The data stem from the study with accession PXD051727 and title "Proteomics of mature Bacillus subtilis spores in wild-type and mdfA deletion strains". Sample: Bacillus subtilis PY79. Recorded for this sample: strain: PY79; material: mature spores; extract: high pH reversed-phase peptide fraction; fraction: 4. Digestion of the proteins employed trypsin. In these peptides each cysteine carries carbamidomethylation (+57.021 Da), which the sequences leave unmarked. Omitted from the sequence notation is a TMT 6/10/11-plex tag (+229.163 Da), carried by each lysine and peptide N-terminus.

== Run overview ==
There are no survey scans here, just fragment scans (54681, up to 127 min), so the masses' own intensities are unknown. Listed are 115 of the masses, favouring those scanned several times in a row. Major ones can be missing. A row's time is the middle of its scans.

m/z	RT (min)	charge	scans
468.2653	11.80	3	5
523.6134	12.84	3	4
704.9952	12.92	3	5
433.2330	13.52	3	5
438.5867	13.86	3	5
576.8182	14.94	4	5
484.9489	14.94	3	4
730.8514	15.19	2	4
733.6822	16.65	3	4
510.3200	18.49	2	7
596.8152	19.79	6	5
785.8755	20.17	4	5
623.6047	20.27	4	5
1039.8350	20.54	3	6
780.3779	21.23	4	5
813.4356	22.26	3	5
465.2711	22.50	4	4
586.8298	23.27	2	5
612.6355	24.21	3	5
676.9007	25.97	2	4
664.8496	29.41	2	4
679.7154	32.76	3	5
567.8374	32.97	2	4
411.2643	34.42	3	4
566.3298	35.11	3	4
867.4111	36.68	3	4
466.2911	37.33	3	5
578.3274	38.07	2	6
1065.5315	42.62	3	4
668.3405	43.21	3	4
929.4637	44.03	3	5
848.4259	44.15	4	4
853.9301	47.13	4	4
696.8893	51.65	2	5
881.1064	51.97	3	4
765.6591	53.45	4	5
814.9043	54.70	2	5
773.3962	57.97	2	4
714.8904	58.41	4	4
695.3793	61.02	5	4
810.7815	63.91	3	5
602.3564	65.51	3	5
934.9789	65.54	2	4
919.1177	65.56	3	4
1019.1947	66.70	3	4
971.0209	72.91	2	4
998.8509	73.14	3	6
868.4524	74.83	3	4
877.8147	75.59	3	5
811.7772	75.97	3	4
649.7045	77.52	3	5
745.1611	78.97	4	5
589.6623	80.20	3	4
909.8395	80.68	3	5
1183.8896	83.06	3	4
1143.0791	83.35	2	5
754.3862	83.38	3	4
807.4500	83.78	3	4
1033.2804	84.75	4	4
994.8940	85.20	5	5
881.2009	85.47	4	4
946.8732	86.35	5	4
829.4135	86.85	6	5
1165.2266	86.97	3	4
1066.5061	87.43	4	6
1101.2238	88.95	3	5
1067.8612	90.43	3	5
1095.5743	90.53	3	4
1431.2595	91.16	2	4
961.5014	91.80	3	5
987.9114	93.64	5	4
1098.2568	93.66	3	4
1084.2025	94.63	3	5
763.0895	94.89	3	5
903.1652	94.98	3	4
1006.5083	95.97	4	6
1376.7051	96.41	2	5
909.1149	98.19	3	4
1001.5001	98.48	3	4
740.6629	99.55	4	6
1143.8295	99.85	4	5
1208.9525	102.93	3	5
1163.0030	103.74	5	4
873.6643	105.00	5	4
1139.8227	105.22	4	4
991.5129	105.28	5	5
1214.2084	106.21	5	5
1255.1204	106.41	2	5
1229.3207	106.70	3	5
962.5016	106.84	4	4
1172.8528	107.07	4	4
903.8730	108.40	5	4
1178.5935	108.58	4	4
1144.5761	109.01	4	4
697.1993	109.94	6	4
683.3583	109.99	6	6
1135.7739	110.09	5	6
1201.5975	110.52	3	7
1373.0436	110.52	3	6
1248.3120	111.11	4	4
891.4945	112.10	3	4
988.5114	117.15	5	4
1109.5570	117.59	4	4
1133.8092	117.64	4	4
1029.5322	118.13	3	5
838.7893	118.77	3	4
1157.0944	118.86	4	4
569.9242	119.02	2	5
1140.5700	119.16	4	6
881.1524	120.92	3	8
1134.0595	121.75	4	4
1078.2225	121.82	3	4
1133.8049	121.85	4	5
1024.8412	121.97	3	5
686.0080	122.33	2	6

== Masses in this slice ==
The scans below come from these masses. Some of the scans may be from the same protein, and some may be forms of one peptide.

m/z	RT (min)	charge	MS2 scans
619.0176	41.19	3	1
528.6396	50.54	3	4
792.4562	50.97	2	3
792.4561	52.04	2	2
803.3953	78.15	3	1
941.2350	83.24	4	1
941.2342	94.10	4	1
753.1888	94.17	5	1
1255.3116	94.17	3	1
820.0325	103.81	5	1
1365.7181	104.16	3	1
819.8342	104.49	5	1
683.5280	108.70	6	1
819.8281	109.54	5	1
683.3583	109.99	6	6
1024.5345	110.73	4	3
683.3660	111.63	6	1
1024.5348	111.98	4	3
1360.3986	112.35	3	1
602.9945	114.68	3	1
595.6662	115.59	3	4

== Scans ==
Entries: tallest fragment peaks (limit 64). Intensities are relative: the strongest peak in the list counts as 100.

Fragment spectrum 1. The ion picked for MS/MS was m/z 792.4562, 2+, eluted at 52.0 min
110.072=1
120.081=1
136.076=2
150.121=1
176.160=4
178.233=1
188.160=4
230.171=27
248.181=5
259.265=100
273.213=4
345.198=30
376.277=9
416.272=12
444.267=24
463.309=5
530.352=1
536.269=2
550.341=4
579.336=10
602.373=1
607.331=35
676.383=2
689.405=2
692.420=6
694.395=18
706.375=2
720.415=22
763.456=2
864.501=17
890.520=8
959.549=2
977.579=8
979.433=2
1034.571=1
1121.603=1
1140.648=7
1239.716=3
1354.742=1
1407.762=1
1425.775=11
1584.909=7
First choice: DVYIAVSGSSK
P(correct): 99%
From: Stage V sporulation protein T (spoVT, P37554)
Matched peaks: 376.28 (y1); 463.31 (y2); 550.34 (y3); 694.40 (y5); 864.50 (y7); 977.58 (y8); 1140.65 (y9); 1239.72 (y10); 345.20 (b1); 444.27 (b2); 607.33 (b3); 720.42 (b4); 890.52 (b6); 1034.57 (b8); 1121.60 (b9); 676.38 (y5-H2O); 959.55 (b7-H2O); 416.27 (a2); 579.34 (a3); 692.42 (a4); 136.08 (imm Y); 230.17 (intact tag)

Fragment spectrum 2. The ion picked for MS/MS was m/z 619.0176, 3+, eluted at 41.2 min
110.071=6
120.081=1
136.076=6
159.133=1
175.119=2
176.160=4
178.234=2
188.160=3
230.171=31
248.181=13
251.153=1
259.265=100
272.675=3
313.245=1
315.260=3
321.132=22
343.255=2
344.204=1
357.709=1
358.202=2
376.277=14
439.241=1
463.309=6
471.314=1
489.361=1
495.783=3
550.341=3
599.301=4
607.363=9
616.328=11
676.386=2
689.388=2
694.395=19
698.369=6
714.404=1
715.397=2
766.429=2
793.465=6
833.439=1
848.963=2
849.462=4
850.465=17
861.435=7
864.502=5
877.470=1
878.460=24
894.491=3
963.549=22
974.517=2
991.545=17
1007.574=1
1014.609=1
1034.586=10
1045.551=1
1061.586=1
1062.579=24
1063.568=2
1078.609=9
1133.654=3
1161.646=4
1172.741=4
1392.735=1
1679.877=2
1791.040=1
Compared with scan 1, this peptide measures about 271.13 Da heavier. Shared peaks include that scan's y1, y2, y3, y5 and y7. Shifted by that mass: that scan's b1 to 616.33 (b3 here), b2 to 715.40 (b4 here), b3 to 878.46 (b5 here), b4 to 991.55 (b6 here), b6 to 1161.65 (b8 here).
First choice: DRDVYIAVSGSSK
P(correct): 99%
From: Stage V sporulation protein T (spoVT, P37554)
Matched peaks: 376.28 (y1); 463.31 (y2); 550.34 (y3); 607.36 (y4); 694.40 (y5); 793.47 (y6); 864.50 (y7); 251.15 (b2++); 616.33 (b3); 715.40 (b4); 358.20 (b4++); 878.46 (b5); 991.55 (b6); 1062.58 (b7); 1161.65 (b8); 1392.74 (b11); 676.39 (y5-H2O); 599.30 (b3-NH3); 698.37 (b4-NH3); 861.44 (b5-NH3); 974.52 (b6-NH3); 1045.55 (b7-NH3); 850.47 (a5); 963.55 (a6); 1034.59 (a7); 1133.65 (a8); 136.08 (imm Y); 230.17 (intact tag)

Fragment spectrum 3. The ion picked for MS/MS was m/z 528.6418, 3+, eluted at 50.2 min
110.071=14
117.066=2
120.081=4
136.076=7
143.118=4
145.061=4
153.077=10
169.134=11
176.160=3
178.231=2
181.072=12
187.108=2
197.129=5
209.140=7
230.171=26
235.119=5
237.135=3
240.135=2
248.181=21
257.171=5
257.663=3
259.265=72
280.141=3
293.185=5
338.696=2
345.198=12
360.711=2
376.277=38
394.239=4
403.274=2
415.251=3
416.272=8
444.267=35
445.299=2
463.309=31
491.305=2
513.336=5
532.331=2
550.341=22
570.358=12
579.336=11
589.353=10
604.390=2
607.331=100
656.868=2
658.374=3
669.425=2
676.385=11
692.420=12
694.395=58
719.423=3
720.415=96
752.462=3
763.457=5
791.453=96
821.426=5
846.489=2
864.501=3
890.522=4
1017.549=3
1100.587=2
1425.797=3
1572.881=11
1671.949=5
Same neutral mass as scan 1, at another charge, but 2 min earlier. Recurring here: that scan's b3, b4, b6, y1, y2, y3, y5 and y7.
First choice: DVYIAVSGSSK
P(correct): 99%
From: Stage V sporulation protein T (spoVT, P37554)
Matched peaks: 376.28 (y1); 463.31 (y2); 550.34 (y3); 694.40 (y5); 864.50 (y7); 345.20 (b1); 444.27 (b2); 607.33 (b3); 720.42 (b4); 791.45 (b5); 890.52 (b6); 445.30 (y2-H2O); 532.33 (y3-H2O); 589.35 (y4-H2O); 676.39 (y5-H2O); 338.70 (y5-H2O++); 846.49 (y7-H2O); 416.27 (a2); 579.34 (a3); 692.42 (a4); 763.46 (a5); 117.07 (internal SG-CO); 145.06 (internal SG); 187.11 (internal VS); 136.08 (imm Y); 230.17 (intact tag)

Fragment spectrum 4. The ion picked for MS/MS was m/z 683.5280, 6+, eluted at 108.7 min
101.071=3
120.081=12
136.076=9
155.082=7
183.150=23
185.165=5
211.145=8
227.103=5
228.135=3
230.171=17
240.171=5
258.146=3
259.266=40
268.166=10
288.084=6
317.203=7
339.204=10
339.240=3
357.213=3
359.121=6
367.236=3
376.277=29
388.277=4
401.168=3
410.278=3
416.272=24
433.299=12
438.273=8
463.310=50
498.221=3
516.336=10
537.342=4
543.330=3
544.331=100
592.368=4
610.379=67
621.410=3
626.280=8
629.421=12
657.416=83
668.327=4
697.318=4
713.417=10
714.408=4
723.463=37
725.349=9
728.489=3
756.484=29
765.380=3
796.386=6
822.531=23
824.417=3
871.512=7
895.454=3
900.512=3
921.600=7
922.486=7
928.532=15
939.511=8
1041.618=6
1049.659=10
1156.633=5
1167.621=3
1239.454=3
First choice: SVQLVN(deam)GIDEDM(ox)NSYTVGPIVANGDPIGAVVIFSK via the M+2 peak
P(correct): 90%
From: Stage V sporulation protein T (spoVT, P37554)
Matched peaks: 376.28 (y1); 463.31 (y2); 610.38 (y3); 723.46 (y4); 822.53 (y5); 921.60 (y6); 1049.66 (y8); 317.20 (b1); 416.27 (b2); 544.33 (b3); 657.42 (b4); 756.48 (b5); 871.51 (b6); 928.53 (b7); 1041.62 (b8); 592.37 (y3-H2O); 388.28 (a2); 516.34 (a3); 629.42 (a4); 728.49 (a5); 155.08 (internal GP); 183.15 (internal PI-CO); 211.15 (internal PI); 228.14 (internal VQ); 258.15 (internal TVG); 268.17 (internal GPI); 339.20 (internal PIGA); 367.24 (internal VGPI); 401.17 (internal N(deam)GID); 438.27 (internal PIGAV); 537.34 (internal PIGAVV); 101.07 (imm Q); 120.08 (imm F); 136.08 (imm Y); 230.17 (intact tag)

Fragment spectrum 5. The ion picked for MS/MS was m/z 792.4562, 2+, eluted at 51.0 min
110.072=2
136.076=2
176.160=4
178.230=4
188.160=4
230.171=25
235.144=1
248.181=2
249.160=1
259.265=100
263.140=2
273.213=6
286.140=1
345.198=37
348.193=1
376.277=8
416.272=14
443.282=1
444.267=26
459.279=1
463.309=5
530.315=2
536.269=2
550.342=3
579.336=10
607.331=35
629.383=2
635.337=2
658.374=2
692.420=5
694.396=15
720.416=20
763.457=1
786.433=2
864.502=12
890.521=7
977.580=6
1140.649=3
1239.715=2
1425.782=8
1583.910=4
Same precursor as scan 1. Shared peaks include that scan's y1, y2, y3, y5, y7, y8, y9 and y10.
First choice: DVYIAVSGSSK
P(correct): 99%
From: Stage V sporulation protein T (spoVT, P37554)
Matched peaks: 376.28 (y1); 463.31 (y2); 550.34 (y3); 694.40 (y5); 864.50 (y7); 977.58 (y8); 1140.65 (y9); 1239.72 (y10); 345.20 (b1); 444.27 (b2); 607.33 (b3); 720.42 (b4); 890.52 (b6); 416.27 (a2); 579.34 (a3); 692.42 (a4); 1583.91 (p); 235.14 (internal VY-CO); 263.14 (internal VY); 348.19 (internal YIA); 136.08 (imm Y); 230.17 (intact tag)

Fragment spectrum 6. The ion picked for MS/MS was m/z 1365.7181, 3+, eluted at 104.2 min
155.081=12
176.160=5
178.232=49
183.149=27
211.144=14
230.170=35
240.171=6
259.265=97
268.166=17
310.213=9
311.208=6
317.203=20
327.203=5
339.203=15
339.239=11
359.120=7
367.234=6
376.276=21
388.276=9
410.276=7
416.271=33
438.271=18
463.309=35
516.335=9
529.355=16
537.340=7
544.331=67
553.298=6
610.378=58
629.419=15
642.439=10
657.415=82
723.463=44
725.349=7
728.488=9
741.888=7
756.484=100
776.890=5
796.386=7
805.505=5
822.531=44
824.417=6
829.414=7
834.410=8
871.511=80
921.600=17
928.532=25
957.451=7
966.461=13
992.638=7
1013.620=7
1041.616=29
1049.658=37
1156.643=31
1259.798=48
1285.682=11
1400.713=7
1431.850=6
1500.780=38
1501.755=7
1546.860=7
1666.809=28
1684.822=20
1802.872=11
First choice: SVQLVN(deam)GIDEDM(ox)NSYTVGPIVAN(deam)GDPIGAVVIFSK
P(correct): 65%
Other possibilities: SVQLVN(deam)GIDEDM(ox)NSYTVGPIVANGDPIGAVVIFSK via the M+1 peak 30%; SVQLVN(deam)GIDEDM(ox)N(deam)SYTVGPIVANGDPIGAVVIFSK 5%
From: Stage V sporulation protein T (spoVT, P37554)
Matched peaks under the best match: 376.28 (y1); 463.31 (y2); 610.38 (y3); 723.46 (y4); 822.53 (y5); 921.60 (y6); 992.64 (y7); 1049.66 (y8); 1259.80 (y10); 1431.85 (y12); 1546.86 (y13); 317.20 (b1); 416.27 (b2); 544.33 (b3); 657.42 (b4); 756.48 (b5); 871.51 (b6); 928.53 (b7); 1041.62 (b8); 1156.64 (b9); 1285.68 (b10); 1400.71 (b11); 805.51 (y5-NH3); 1684.82 (b14-CH4SO); 388.28 (a2); 516.34 (a3); 629.42 (a4); 728.49 (a5); 1013.62 (a8); 155.08 (internal GP); 183.15 (internal PI-CO); 211.14 (internal PI); 268.17 (internal GPI); 310.21 (internal PIV); 327.20 (internal GAVV); 339.20 (internal PIGA); 359.12 (internal AN(deam)GD); 367.23 (internal VGPI); 438.27 (internal PIGAV); 537.34 (internal PIGAVV); 553.30 (internal PIVAN(deam)G); 230.17 (intact tag)

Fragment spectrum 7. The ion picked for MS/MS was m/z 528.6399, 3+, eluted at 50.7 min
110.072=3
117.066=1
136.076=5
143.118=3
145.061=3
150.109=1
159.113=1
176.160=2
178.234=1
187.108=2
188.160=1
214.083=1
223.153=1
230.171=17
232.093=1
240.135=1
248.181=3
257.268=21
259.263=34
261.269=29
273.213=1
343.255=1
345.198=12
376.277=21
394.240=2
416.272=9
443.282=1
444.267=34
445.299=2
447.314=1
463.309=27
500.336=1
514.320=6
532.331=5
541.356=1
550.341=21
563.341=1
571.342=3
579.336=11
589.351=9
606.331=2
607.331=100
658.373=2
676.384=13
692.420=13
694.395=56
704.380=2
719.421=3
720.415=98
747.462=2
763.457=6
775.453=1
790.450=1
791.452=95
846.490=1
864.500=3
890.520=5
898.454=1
Same neutral mass as scan 1, in a different charge state. Shared peaks include scan 1's b3, b4, b6, y1, y2, y3, y5 and y7.
First choice: DVYIAVSGSSK
P(correct): 99%
From: Stage V sporulation protein T (spoVT, P37554)
Matched peaks: 376.28 (y1); 463.31 (y2); 550.34 (y3); 694.40 (y5); 864.50 (y7); 345.20 (b1); 444.27 (b2); 607.33 (b3); 720.42 (b4); 791.45 (b5); 890.52 (b6); 445.30 (y2-H2O); 223.15 (y2-H2O++); 532.33 (y3-H2O); 589.35 (y4-H2O); 676.38 (y5-H2O); 775.45 (y6-H2O); 846.49 (y7-H2O); 416.27 (a2); 579.34 (a3); 692.42 (a4); 763.46 (a5); 117.07 (internal SG-CO); 145.06 (internal SG); 159.11 (internal VS-CO); 187.11 (internal VS); 214.08 (internal SGS-H2O); 232.09 (internal SGS); 136.08 (imm Y); 230.17 (intact tag)

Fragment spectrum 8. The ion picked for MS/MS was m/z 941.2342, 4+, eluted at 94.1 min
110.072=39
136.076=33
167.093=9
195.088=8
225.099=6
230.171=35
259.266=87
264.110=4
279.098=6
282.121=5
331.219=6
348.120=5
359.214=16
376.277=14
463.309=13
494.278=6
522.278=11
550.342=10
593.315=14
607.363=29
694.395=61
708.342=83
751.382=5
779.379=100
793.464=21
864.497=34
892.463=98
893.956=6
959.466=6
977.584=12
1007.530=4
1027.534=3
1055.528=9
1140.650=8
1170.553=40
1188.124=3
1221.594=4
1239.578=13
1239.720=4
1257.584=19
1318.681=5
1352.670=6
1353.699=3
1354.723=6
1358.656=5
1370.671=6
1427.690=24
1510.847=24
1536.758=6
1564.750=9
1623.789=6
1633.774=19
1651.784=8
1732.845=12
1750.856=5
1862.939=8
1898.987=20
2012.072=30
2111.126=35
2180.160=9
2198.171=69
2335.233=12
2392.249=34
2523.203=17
Against scan 2, this peptide measures about 1906.88 Da heavier. Recurring here: that scan's y1, y2, y3, y4, y5, y6 and y7. Shifted by that mass: that scan's b3 to 2523.20 (b20 here).
First choice: EYADALYDSLGHSVLICDRDVYIAVSGSSK
P(correct): 99%
From: Stage V sporulation protein T (spoVT, P37554)
Matched peaks: 376.28 (y1); 463.31 (y2); 550.34 (y3); 607.36 (y4); 694.40 (y5); 793.46 (y6); 864.50 (y7); 977.58 (y8); 1140.65 (y9); 1239.72 (y10); 1510.85 (y12); 1898.99 (y15); 2012.07 (y16); 2111.13 (y17); 2198.17 (y18); 2335.23 (y19); 2392.25 (y20); 359.21 (b1); 522.28 (b2); 593.32 (b3); 708.34 (b4); 779.38 (b5); 892.46 (b6); 1055.53 (b7); 1170.55 (b8); 1257.58 (b9); 1370.67 (b10); 1427.69 (b11); 1564.75 (b12); 1651.78 (b13); 1750.86 (b14); 2523.20 (b20); 2180.16 (y18-H2O); 1188.12 (y20-NH3++); 1239.58 (b9-H2O); 1352.67 (b10-H2O); 1633.77 (b13-H2O); 1732.85 (b14-H2O); 331.22 (a1); 494.28 (a2); 751.38 (a5); 1027.53 (a7); 1536.76 (a12); 1623.79 (a13); 167.09 (internal GH-CO); 195.09 (internal GH); 225.10 (internal HS); 264.11 (internal GHS-H2O); 279.10 (internal YD); 282.12 (internal GHS); 110.07 (imm H); 136.08 (imm Y); 230.17 (intact tag)

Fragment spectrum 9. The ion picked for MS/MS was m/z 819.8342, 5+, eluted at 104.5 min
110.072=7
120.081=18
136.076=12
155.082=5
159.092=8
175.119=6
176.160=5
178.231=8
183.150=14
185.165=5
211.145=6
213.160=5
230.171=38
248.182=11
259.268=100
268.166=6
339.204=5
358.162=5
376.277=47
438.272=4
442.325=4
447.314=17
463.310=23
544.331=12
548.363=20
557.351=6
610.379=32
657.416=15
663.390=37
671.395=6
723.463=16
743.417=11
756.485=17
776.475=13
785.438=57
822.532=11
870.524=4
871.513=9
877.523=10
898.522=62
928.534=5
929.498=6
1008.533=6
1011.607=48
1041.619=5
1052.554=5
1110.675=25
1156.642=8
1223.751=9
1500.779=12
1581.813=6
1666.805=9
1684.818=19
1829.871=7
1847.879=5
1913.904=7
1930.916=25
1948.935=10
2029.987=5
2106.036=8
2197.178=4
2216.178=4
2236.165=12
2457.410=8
First choice: SVQLVN(deam)GIDEDM(ox)NSYTVGPIVANGDPIGAVVIFSK via the M+1 peak
P(correct): 55%
Other possibilities: SVQLVN(deam)GIDEDM(ox)NSYTVGPIVAN(deam)GDPIGAVVIFSK 30%; SVQLVN(deam)GIDEDM(ox)N(deam)SYTVGPIVANGDPIGAVVIFSK 5%
From: Stage V sporulation protein T (spoVT, P37554)
Matched peaks under the best match: 376.28 (y1); 463.31 (y2); 610.38 (y3); 723.46 (y4); 822.53 (y5); 544.33 (b3); 657.42 (b4); 756.49 (b5); 871.51 (b6); 928.53 (b7); 1041.62 (b8); 1156.64 (b9); 1684.82 (b14-CH4SO); 1948.94 (b16-CH4SO); 268.17 (internal GPI); 339.20 (internal PIGA); 358.16 (internal IDE); 438.27 (internal PIGAV); 120.08 (imm F); 136.08 (imm Y); 230.17 (intact tag)

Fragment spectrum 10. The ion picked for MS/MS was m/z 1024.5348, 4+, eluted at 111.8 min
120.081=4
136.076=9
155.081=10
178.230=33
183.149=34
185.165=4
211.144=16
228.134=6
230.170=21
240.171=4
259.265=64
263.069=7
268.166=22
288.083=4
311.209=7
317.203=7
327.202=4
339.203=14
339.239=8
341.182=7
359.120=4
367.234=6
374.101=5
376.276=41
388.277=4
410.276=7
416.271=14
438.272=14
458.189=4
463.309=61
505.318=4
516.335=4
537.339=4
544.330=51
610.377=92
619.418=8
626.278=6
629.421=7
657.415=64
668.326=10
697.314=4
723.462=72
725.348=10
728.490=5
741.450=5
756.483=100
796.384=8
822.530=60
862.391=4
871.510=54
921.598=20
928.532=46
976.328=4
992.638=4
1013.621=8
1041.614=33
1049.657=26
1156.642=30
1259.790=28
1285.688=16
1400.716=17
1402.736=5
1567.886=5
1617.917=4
First choice: SVQLVN(deam)GIDEDM(ox)NSYTVGPIVAN(deam)GDPIGAVVIFSK
P(correct): 90%
Other possibilities: SVQLVN(deam)GIDEDM(ox)N(deam)SYTVGPIVANGDPIGAVVIFSK 5%
Localization is not certain.
From: Stage V sporulation protein T (spoVT, P37554)
Matched peaks under the best match: 376.28 (y1); 463.31 (y2); 610.38 (y3); 723.46 (y4); 822.53 (y5); 921.60 (y6); 992.64 (y7); 1049.66 (y8); 1259.79 (y10); 1617.92 (y14); 317.20 (b1); 416.27 (b2); 544.33 (b3); 657.42 (b4); 756.48 (b5); 871.51 (b6); 928.53 (b7); 1041.61 (b8); 1156.64 (b9); 1285.69 (b10); 1400.72 (b11); 388.28 (a2); 516.34 (a3); 629.42 (a4); 728.49 (a5); 1013.62 (a8); 155.08 (internal GP); 183.15 (internal PI-CO); 211.14 (internal PI); 228.13 (internal VQ); 263.07 (internal DM(ox)); 268.17 (internal GPI); 288.08 (internal N(deam)GD); 327.20 (internal GAVV); 339.20 (internal PIGA); 359.12 (internal AN(deam)GD); 367.23 (internal VGPI); 438.27 (internal PIGAV); 537.34 (internal PIGAVV); 120.08 (imm F); 136.08 (imm Y); 230.17 (intact tag)

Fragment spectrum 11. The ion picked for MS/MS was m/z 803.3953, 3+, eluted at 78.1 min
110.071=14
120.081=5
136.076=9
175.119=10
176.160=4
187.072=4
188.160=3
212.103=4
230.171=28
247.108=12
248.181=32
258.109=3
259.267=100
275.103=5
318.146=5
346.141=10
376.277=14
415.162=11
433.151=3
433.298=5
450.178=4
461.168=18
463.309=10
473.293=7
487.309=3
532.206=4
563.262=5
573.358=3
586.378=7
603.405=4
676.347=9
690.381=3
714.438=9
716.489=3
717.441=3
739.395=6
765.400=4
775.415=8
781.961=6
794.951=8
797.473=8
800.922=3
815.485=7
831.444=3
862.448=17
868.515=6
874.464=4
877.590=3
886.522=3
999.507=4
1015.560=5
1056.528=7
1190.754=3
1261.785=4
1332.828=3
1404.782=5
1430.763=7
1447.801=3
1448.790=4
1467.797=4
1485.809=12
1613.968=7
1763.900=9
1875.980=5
First choice: EYAD(-h2o)ALYDSLGHSVLICDR
P(correct): 15%
Other possibilities: E(-h2o)YADALYDSLGHSVLICDR 15%; EYADALYD(-h2o)SLGHSVLICDR 5%
Localization is not certain.
From: Stage V sporulation protein T (spoVT, P37554), if the peptide is right
Matched peaks under the best match: 175.12 (y1); 450.18 (y3); 563.26 (y4); 676.35 (y5); 775.42 (y6); 862.45 (y7); 999.51 (y8); 1056.53 (y9); 433.15 (y3-NH3); 110.07 (imm H); 136.08 (imm Y); 230.17 (intact tag)

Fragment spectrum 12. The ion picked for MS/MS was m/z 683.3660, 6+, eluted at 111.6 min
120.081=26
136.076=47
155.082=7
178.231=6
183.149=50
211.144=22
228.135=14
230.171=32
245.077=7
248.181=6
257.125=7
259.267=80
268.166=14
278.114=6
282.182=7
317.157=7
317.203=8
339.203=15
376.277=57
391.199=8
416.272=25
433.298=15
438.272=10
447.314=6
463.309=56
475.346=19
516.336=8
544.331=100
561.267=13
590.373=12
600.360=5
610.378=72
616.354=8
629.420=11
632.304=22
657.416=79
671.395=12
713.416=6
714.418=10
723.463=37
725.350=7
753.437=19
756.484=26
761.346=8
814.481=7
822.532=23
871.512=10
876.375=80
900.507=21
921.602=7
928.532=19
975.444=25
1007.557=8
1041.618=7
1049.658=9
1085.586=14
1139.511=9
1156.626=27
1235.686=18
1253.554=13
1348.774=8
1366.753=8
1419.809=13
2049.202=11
First choice: SVQLVN(deam)GIDEDM(ox)NSYTVGPIVANGDPIGAVVIFSK via the M+1 peak
P(correct): 90%
From: Stage V sporulation protein T (spoVT, P37554)
Matched peaks: 376.28 (y1); 463.31 (y2); 610.38 (y3); 723.46 (y4); 822.53 (y5); 921.60 (y6); 1049.66 (y8); 317.20 (b1); 416.27 (b2); 544.33 (b3); 657.42 (b4); 756.48 (b5); 871.51 (b6); 928.53 (b7); 1041.62 (b8); 516.34 (a3); 629.42 (a4); 155.08 (internal GP); 183.15 (internal PI-CO); 211.14 (internal PI); 228.14 (internal VQ); 245.08 (internal DE); 268.17 (internal GPI); 339.20 (internal PIGA); 438.27 (internal PIGAV); 120.08 (imm F); 136.08 (imm Y); 230.17 (intact tag)

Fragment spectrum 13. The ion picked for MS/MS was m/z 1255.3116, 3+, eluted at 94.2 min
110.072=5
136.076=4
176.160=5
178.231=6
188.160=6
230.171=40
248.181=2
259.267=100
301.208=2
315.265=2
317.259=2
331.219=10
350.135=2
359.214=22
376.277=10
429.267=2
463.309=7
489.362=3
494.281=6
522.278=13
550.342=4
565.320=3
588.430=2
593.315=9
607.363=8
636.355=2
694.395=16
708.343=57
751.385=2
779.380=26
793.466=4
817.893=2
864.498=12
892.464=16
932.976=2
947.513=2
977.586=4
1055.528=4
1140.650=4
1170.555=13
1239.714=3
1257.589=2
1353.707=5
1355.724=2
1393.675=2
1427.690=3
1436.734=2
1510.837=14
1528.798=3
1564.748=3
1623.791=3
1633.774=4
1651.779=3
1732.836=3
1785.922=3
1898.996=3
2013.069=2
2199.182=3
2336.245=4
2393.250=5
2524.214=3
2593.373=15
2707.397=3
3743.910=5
First choice: EYADALYDSLGHSVLICDRDVYIAVSGSSK via the M+2 peak
P(correct): 99%
From: Stage V sporulation protein T (spoVT, P37554)
Matched peaks: 376.28 (y1); 463.31 (y2); 550.34 (y3); 607.36 (y4); 694.40 (y5); 793.47 (y6); 864.50 (y7); 977.59 (y8); 1140.65 (y9); 1239.71 (y10); 1510.84 (y12); 1899.00 (y15); 2707.40 (y23); 359.21 (b1); 522.28 (b2); 593.32 (b3); 708.34 (b4); 779.38 (b5); 892.46 (b6); 1055.53 (b7); 1170.56 (b8); 1257.59 (b9); 1427.69 (b11); 1564.75 (b12); 1651.78 (b13); 1633.77 (b13-H2O); 1732.84 (b14-H2O); 331.22 (a1); 494.28 (a2); 565.32 (a3); 751.39 (a5); 1623.79 (a13); 350.14 (internal YAD); 110.07 (imm H); 136.08 (imm Y); 230.17 (intact tag)

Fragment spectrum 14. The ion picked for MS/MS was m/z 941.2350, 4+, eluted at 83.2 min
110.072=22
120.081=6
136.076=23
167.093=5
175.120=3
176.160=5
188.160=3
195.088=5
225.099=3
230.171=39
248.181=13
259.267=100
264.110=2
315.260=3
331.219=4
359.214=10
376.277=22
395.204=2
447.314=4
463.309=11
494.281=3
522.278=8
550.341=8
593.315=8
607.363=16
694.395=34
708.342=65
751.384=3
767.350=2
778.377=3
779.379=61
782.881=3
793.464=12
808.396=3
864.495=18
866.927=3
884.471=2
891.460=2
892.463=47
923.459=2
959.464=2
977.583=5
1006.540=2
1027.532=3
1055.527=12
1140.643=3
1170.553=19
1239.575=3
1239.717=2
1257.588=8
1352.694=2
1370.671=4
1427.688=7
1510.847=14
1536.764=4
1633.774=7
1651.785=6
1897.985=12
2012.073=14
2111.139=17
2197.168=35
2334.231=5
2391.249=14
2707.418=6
Same precursor as scan 8, but 11 min earlier. Recurring here: that scan's y6, y7, y8, y9, y10, y12, y16 and y17.
First choice: EYADALYDSLGHSVLICDRDVYIAVSGSSK
P(correct): 99%
From: Stage V sporulation protein T (spoVT, P37554)
Matched peaks: 376.28 (y1); 463.31 (y2); 550.34 (y3); 607.36 (y4); 694.40 (y5); 793.46 (y6); 864.50 (y7); 977.58 (y8); 1140.64 (y9); 1239.72 (y10); 1510.85 (y12); 2012.07 (y16); 1006.54 (y16++); 2111.14 (y17); 2707.42 (y23); 359.21 (b1); 522.28 (b2); 593.32 (b3); 708.34 (b4); 779.38 (b5); 892.46 (b6); 1055.53 (b7); 1170.55 (b8); 1257.59 (b9); 1370.67 (b10); 1427.69 (b11); 782.88 (b12++); 1651.79 (b13); 1239.58 (b9-H2O); 1633.77 (b13-H2O); 866.93 (b14-H2O++); 923.46 (b15-H2O++); 331.22 (a1); 494.28 (a2); 751.38 (a5); 1027.53 (a7); 167.09 (internal GH-CO); 195.09 (internal GH); 225.10 (internal HS); 395.20 (internal SLGH); 110.07 (imm H); 136.08 (imm Y); 230.17 (intact tag)

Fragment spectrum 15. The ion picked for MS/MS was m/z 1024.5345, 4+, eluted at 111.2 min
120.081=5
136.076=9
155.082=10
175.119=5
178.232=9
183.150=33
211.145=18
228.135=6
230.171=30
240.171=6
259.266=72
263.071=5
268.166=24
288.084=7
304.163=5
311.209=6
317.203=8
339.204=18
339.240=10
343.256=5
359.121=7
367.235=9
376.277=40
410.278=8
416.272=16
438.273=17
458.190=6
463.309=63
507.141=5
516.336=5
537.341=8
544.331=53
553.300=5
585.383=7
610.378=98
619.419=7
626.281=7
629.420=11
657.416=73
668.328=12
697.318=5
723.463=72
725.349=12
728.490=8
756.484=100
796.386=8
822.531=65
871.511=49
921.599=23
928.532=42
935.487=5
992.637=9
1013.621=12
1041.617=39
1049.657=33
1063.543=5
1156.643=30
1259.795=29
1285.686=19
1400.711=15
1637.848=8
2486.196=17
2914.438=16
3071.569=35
Same precursor as scan 10. The peaks in common include that scan's y2, y3, y4, y5, y6, y7, y8 and y10.
First choice: SVQLVN(deam)GIDEDM(ox)NSYTVGPIVAN(deam)GDPIGAVVIFSK
P(correct): 80%
Other possibilities: SVQLVN(deam)GIDEDM(ox)N(deam)SYTVGPIVANGDPIGAVVIFSK 15%
Localization is not certain.
From: Stage V sporulation protein T (spoVT, P37554)
Matched peaks under the best match: 376.28 (y1); 463.31 (y2); 610.38 (y3); 723.46 (y4); 822.53 (y5); 921.60 (y6); 992.64 (y7); 1049.66 (y8); 1259.80 (y10); 317.20 (b1); 416.27 (b2); 544.33 (b3); 657.42 (b4); 756.48 (b5); 871.51 (b6); 928.53 (b7); 1041.62 (b8); 1156.64 (b9); 1285.69 (b10); 1400.71 (b11); 516.34 (a3); 629.42 (a4); 728.49 (a5); 1013.62 (a8); 155.08 (internal GP); 183.15 (internal PI-CO); 211.15 (internal PI); 228.14 (internal VQ); 263.07 (internal DM(ox)); 268.17 (internal GPI); 288.08 (internal N(deam)GD); 339.20 (internal PIGA); 359.12 (internal AN(deam)GD); 367.24 (internal VGPI); 438.27 (internal PIGAV); 507.14 (internal DEDM(ox)); 537.34 (internal PIGAVV); 553.30 (internal PIVAN(deam)G); 120.08 (imm F); 136.08 (imm Y); 230.17 (intact tag)

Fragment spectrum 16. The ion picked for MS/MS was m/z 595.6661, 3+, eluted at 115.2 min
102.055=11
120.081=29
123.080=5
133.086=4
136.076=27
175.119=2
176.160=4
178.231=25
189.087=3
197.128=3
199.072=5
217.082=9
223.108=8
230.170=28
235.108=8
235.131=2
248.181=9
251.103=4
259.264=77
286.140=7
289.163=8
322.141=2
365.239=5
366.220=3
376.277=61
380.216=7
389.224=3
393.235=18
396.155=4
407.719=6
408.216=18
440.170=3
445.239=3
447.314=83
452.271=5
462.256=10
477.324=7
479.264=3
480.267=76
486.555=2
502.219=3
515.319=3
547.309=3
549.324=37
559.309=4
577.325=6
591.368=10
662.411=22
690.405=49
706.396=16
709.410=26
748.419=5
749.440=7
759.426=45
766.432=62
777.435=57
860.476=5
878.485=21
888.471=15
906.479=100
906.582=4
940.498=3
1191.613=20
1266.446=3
First choice: YSPISELGDFAK
P(correct): 99%
From: Stage V sporulation protein T (spoVT, P37554)
Matched peaks: 376.28 (y1); 447.31 (y2); 709.41 (y4); 766.43 (y5); 393.24 (b1); 480.27 (b2); 577.33 (b3); 690.41 (b4); 777.44 (b5); 906.48 (b6); 1191.61 (b9); 748.42 (y5-H2O); 462.26 (b2-H2O); 559.31 (b3-H2O); 759.43 (b5-H2O); 888.47 (b6-H2O); 365.24 (a1); 452.27 (a2); 549.32 (a3); 662.41 (a4); 749.44 (a5); 878.49 (a6); 189.09 (internal SE-CO); 199.07 (internal SE-H2O); 217.08 (internal SE); 286.14 (internal LGD); 102.06 (imm E); 120.08 (imm F); 136.08 (imm Y); 230.17 (intact tag)

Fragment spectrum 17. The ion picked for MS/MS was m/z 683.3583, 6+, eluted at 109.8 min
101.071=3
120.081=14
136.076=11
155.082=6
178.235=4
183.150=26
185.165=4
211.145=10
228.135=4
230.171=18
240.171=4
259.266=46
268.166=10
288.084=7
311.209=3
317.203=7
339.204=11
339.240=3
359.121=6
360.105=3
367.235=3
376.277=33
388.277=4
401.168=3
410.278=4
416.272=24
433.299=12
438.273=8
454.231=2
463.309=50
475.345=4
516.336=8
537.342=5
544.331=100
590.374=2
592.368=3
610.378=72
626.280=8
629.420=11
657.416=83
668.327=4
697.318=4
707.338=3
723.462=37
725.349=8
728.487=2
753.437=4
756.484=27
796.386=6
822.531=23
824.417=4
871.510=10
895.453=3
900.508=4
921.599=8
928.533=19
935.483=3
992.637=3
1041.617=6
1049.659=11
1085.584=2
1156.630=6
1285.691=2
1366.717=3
The same neutral mass as scan 10, in a different charge state, but 2 min earlier. The peaks in common include that scan's y1, y2, y3, y4, y5, y6, y7 and y8.
First choice: SVQLVN(deam)GIDEDM(ox)NSYTVGPIVAN(deam)GDPIGAVVIFSK
P(correct): 75%
Other possibilities: SVQLVN(deam)GIDEDM(ox)N(deam)SYTVGPIVANGDPIGAVVIFSK 20%
Localization is not certain.
From: Stage V sporulation protein T (spoVT, P37554)
Matched peaks under the best match: 376.28 (y1); 463.31 (y2); 610.38 (y3); 723.46 (y4); 822.53 (y5); 921.60 (y6); 992.64 (y7); 1049.66 (y8); 317.20 (b1); 416.27 (b2); 544.33 (b3); 657.42 (b4); 756.48 (b5); 871.51 (b6); 928.53 (b7); 1041.62 (b8); 1285.69 (b10); 592.37 (y3-H2O); 388.28 (a2); 516.34 (a3); 629.42 (a4); 728.49 (a5); 155.08 (internal GP); 183.15 (internal PI-CO); 211.15 (internal PI); 228.14 (internal VQ); 268.17 (internal GPI); 288.08 (internal N(deam)GD); 339.20 (internal PIGA); 359.12 (internal AN(deam)GD); 360.11 (internal DED); 367.24 (internal VGPI); 401.17 (internal N(deam)GID); 438.27 (internal PIGAV); 537.34 (internal PIGAVV); 101.07 (imm Q); 120.08 (imm F); 136.08 (imm Y); 230.17 (intact tag)

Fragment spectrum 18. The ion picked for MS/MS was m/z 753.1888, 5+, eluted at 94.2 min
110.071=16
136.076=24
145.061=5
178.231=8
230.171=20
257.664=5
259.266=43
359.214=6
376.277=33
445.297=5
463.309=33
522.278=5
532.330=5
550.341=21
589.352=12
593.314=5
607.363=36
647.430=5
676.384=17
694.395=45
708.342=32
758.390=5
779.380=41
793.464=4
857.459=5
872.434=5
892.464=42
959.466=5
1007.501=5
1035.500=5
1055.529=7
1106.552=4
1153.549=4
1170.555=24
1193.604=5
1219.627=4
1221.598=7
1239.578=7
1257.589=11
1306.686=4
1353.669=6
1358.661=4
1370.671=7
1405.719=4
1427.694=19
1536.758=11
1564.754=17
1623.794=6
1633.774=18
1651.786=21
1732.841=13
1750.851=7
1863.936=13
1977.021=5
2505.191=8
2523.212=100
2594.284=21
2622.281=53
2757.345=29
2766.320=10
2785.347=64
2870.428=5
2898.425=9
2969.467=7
Same neutral mass as scan 8, at another charge and at about the same time. Shared peaks include that scan's b14, b20, y1, y2, y3, y4, y5 and y6.
First choice: EYADALYDSLGHSVLICDRDVYIAVSGSSK
P(correct): 99%
From: Stage V sporulation protein T (spoVT, P37554)
Matched peaks: 376.28 (y1); 463.31 (y2); 550.34 (y3); 607.36 (y4); 694.40 (y5); 793.46 (y6); 359.21 (b1); 522.28 (b2); 593.31 (b3); 708.34 (b4); 779.38 (b5); 892.46 (b6); 1055.53 (b7); 1170.56 (b8); 1257.59 (b9); 1370.67 (b10); 1427.69 (b11); 1564.75 (b12); 1651.79 (b13); 1750.85 (b14); 1863.94 (b15); 1977.02 (b16); 2523.21 (b20); 2622.28 (b21); 2785.35 (b22); 2898.43 (b23); 2969.47 (b24); 445.30 (y2-H2O); 532.33 (y3-H2O); 589.35 (y4-H2O); 676.38 (y5-H2O); 1239.58 (b9-H2O); 1633.77 (b13-H2O); 1732.84 (b14-H2O); 2505.19 (b20-H2O); 1536.76 (a12); 1623.79 (a13); 2594.28 (a21); 2757.35 (a22); 2870.43 (a23); 145.06 (internal SG); 110.07 (imm H); 136.08 (imm Y); 230.17 (intact tag)

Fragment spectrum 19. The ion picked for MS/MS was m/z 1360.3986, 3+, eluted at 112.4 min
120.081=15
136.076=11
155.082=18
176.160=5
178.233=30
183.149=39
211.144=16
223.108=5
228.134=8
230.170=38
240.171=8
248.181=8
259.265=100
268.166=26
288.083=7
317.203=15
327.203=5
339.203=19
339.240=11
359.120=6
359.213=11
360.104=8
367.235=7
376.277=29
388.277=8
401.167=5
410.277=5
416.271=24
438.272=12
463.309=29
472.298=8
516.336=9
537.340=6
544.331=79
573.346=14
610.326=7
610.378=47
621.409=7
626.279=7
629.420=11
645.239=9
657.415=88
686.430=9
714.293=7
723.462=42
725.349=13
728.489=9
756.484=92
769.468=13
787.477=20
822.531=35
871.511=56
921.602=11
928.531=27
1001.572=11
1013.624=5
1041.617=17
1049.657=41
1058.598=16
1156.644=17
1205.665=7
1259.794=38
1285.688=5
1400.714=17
First choice: SVQLVN(deam)GIDEDMNSYTVGPIVANGDPIGAVVIFSK via the M+1 peak
P(correct): 90%
From: Stage V sporulation protein T (spoVT, P37554)
Matched peaks: 376.28 (y1); 463.31 (y2); 610.38 (y3); 723.46 (y4); 822.53 (y5); 921.60 (y6); 1049.66 (y8); 1259.79 (y10); 317.20 (b1); 416.27 (b2); 544.33 (b3); 657.42 (b4); 756.48 (b5); 871.51 (b6); 928.53 (b7); 1041.62 (b8); 1156.64 (b9); 1285.69 (b10); 1400.71 (b11); 388.28 (a2); 516.34 (a3); 629.42 (a4); 728.49 (a5); 1013.62 (a8); 155.08 (internal GP); 183.15 (internal PI-CO); 211.14 (internal PI); 228.13 (internal VQ); 268.17 (internal GPI); 327.20 (internal GAVV); 339.20 (internal PIGA); 360.10 (internal DED); 367.24 (internal VGPI); 401.17 (internal N(deam)GID); 438.27 (internal PIGAV); 537.34 (internal PIGAVV); 120.08 (imm F); 136.08 (imm Y); 230.17 (intact tag)

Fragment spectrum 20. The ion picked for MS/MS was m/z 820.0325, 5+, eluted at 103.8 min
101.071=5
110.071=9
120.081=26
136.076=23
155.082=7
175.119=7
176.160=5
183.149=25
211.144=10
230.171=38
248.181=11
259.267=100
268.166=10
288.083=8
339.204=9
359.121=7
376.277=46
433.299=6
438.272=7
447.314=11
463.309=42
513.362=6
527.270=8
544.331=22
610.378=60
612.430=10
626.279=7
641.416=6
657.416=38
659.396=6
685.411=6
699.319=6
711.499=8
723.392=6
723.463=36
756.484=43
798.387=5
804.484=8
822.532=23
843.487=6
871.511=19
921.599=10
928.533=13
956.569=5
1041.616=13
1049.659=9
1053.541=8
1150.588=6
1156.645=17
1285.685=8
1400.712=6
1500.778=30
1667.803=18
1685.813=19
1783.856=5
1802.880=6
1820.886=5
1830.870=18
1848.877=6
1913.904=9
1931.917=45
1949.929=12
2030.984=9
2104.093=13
First choice: SVQLVN(deam)GIDEDM(ox)NSYTVGPIVANGDPIGAVVIFSK via the M+2 peak
P(correct): 90%
From: Stage V sporulation protein T (spoVT, P37554)
Matched peaks: 376.28 (y1); 463.31 (y2); 610.38 (y3); 723.46 (y4); 822.53 (y5); 921.60 (y6); 1049.66 (y8); 544.33 (b3); 657.42 (b4); 756.48 (b5); 871.51 (b6); 928.53 (b7); 1041.62 (b8); 1156.65 (b9); 1285.69 (b10); 1400.71 (b11); 155.08 (internal GP); 183.15 (internal PI-CO); 211.14 (internal PI); 268.17 (internal GPI); 339.20 (internal PIGA); 438.27 (internal PIGAV); 101.07 (imm Q); 120.08 (imm F); 136.08 (imm Y); 230.17 (intact tag)

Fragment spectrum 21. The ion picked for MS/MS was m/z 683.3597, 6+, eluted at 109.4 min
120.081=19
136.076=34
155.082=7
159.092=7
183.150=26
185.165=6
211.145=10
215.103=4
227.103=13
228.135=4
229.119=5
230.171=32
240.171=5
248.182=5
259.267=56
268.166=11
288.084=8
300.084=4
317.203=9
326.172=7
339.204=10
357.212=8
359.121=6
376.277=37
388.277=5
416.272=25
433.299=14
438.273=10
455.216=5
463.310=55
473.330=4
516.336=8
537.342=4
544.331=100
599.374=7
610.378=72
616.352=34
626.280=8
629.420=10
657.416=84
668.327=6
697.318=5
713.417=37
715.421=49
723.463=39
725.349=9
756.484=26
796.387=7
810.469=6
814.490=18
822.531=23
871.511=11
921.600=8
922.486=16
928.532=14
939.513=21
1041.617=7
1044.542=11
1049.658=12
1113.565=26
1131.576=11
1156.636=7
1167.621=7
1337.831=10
The same neutral mass as scan 10, at another charge, but 2 min earlier. Shared peaks include that scan's b9, y1, y2, y3, y4, y5, y6 and y8.
First choice: SVQLVN(deam)GIDEDM(ox)NSYTVGPIVAN(deam)GDPIGAVVIFSK
P(correct): 70%
Other possibilities: SVQLVN(deam)GIDEDM(ox)N(deam)SYTVGPIVANGDPIGAVVIFSK 15%
Localization is not certain.
From: Stage V sporulation protein T (spoVT, P37554)
Matched peaks under the best match: 376.28 (y1); 463.31 (y2); 610.38 (y3); 723.46 (y4); 822.53 (y5); 921.60 (y6); 1049.66 (y8); 317.20 (b1); 416.27 (b2); 544.33 (b3); 657.42 (b4); 756.48 (b5); 871.51 (b6); 928.53 (b7); 1041.62 (b8); 1156.64 (b9); 388.28 (a2); 516.34 (a3); 629.42 (a4); 155.08 (internal GP); 183.15 (internal PI-CO); 211.15 (internal PI); 215.10 (internal VN(deam)); 228.14 (internal VQ); 229.12 (internal ID); 268.17 (internal GPI); 288.08 (internal N(deam)GD); 326.17 (internal DPI); 339.20 (internal PIGA); 359.12 (internal AN(deam)GD); 438.27 (internal PIGAV); 537.34 (internal PIGAVV); 120.08 (imm F); 136.08 (imm Y); 230.17 (intact tag)

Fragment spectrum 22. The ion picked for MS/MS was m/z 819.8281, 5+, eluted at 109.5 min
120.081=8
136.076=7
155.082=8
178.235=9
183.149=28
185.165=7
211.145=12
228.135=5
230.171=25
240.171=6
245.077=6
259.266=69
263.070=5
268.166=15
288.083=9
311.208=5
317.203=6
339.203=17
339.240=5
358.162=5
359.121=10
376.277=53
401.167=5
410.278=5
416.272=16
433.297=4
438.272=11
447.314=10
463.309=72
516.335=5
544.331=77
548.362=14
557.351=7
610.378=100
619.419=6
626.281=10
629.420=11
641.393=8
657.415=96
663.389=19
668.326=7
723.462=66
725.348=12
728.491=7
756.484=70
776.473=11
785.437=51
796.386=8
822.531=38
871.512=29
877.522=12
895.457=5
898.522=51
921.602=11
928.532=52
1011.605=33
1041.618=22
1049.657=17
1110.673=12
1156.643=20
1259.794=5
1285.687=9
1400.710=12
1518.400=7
Same neutral mass as scan 10, at another charge, but 2 min earlier. Shared peaks include that scan's y1, y2, y3, y4, y5, y6, y8 and y10.
First choice: SVQLVN(deam)GIDEDM(ox)NSYTVGPIVAN(deam)GDPIGAVVIFSK
P(correct): 75%
Other possibilities: SVQLVN(deam)GIDEDM(ox)N(deam)SYTVGPIVANGDPIGAVVIFSK 15%
Localization is not certain.
From: Stage V sporulation protein T (spoVT, P37554)
Matched peaks under the best match: 376.28 (y1); 463.31 (y2); 610.38 (y3); 723.46 (y4); 822.53 (y5); 921.60 (y6); 1049.66 (y8); 1259.79 (y10); 317.20 (b1); 416.27 (b2); 544.33 (b3); 657.42 (b4); 756.48 (b5); 871.51 (b6); 928.53 (b7); 1041.62 (b8); 1156.64 (b9); 1285.69 (b10); 1400.71 (b11); 516.34 (a3); 629.42 (a4); 728.49 (a5); 155.08 (internal GP); 183.15 (internal PI-CO); 211.15 (internal PI); 228.14 (internal VQ); 245.08 (internal DE); 263.07 (internal DM(ox)); 268.17 (internal GPI); 288.08 (internal N(deam)GD); 339.20 (internal PIGA); 358.16 (internal IDE); 359.12 (internal AN(deam)GD); 401.17 (internal N(deam)GID); 438.27 (internal PIGAV); 120.08 (imm F); 136.08 (imm Y); 230.17 (intact tag)

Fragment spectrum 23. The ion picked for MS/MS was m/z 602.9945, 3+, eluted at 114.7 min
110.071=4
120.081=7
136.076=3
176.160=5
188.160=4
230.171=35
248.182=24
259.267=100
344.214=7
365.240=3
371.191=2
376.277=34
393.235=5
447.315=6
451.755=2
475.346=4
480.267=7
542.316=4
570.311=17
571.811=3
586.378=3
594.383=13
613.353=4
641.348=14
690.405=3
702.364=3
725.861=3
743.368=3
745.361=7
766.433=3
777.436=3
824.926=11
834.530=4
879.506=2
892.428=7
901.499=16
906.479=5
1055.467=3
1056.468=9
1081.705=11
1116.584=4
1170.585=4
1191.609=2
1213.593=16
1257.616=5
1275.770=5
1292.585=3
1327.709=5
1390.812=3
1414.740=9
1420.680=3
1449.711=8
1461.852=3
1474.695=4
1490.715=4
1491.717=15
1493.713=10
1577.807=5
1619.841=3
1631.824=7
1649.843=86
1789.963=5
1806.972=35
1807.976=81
First choice: not identified

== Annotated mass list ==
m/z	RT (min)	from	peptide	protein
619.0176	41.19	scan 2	DRDVYIAVSGSSK	spoVT
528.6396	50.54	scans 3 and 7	DVYIAVSGSSK	spoVT
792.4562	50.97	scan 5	DVYIAVSGSSK	spoVT
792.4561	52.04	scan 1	DVYIAVSGSSK	spoVT
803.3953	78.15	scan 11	EYAD(-h2o)ALYDSLGHSVLICDR (only a guess)	spoVT, if the peptide is right
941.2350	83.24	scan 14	EYADALYDSLGHSVLICDRDVYIAVSGSSK	spoVT
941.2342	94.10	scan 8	EYADALYDSLGHSVLICDRDVYIAVSGSSK	spoVT
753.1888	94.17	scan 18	EYADALYDSLGHSVLICDRDVYIAVSGSSK	spoVT
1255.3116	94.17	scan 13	EYADALYDSLGHSVLICDRDVYIAVSGSSK via the M+2 peak	spoVT
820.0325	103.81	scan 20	SVQLVN(deam)GIDEDM(ox)NSYTVGPIVANGDPIGAVVIFSK via the M+2 peak	spoVT
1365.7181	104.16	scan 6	SVQLVN(deam)GIDEDM(ox)NSYTVGPIVAN(deam)GDPIGAVVIFSK (modification uncertain)	spoVT
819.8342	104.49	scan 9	SVQLVN(deam)GIDEDM(ox)NSYTVGPIVANGDPIGAVVIFSK via the M+1 peak (modification uncertain)	spoVT
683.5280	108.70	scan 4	SVQLVN(deam)GIDEDM(ox)NSYTVGPIVANGDPIGAVVIFSK via the M+2 peak	spoVT
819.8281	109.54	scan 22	SVQLVN(deam)GIDEDM(ox)NSYTVGPIVAN(deam)GDPIGAVVIFSK (site uncertain)	spoVT
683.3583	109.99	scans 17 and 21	SVQLVN(deam)GIDEDM(ox)NSYTVGPIVAN(deam)GDPIGAVVIFSK (site uncertain)	spoVT
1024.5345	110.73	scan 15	SVQLVN(deam)GIDEDM(ox)NSYTVGPIVAN(deam)GDPIGAVVIFSK (site uncertain)	spoVT
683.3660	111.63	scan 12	SVQLVN(deam)GIDEDM(ox)NSYTVGPIVANGDPIGAVVIFSK via the M+1 peak	spoVT
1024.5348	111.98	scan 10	SVQLVN(deam)GIDEDM(ox)NSYTVGPIVAN(deam)GDPIGAVVIFSK (site uncertain)	spoVT
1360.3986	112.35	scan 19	SVQLVN(deam)GIDEDMNSYTVGPIVANGDPIGAVVIFSK via the M+1 peak	spoVT
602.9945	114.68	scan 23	unknown	-
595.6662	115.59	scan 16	YSPISELGDFAK	spoVT

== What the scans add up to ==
- Scans 1, 2, 3, 4, 5, 6, 7, 8, 9, 10, 12, 13, 14, 15, 16, 17, 18, 19, 20, 21 and 22: 5 peptides of Stage V sporulation protein T (spoVT, P37554). These scans cover residues 49-90 and 119-153 of its 178 residues. Scan 11 may belong here too.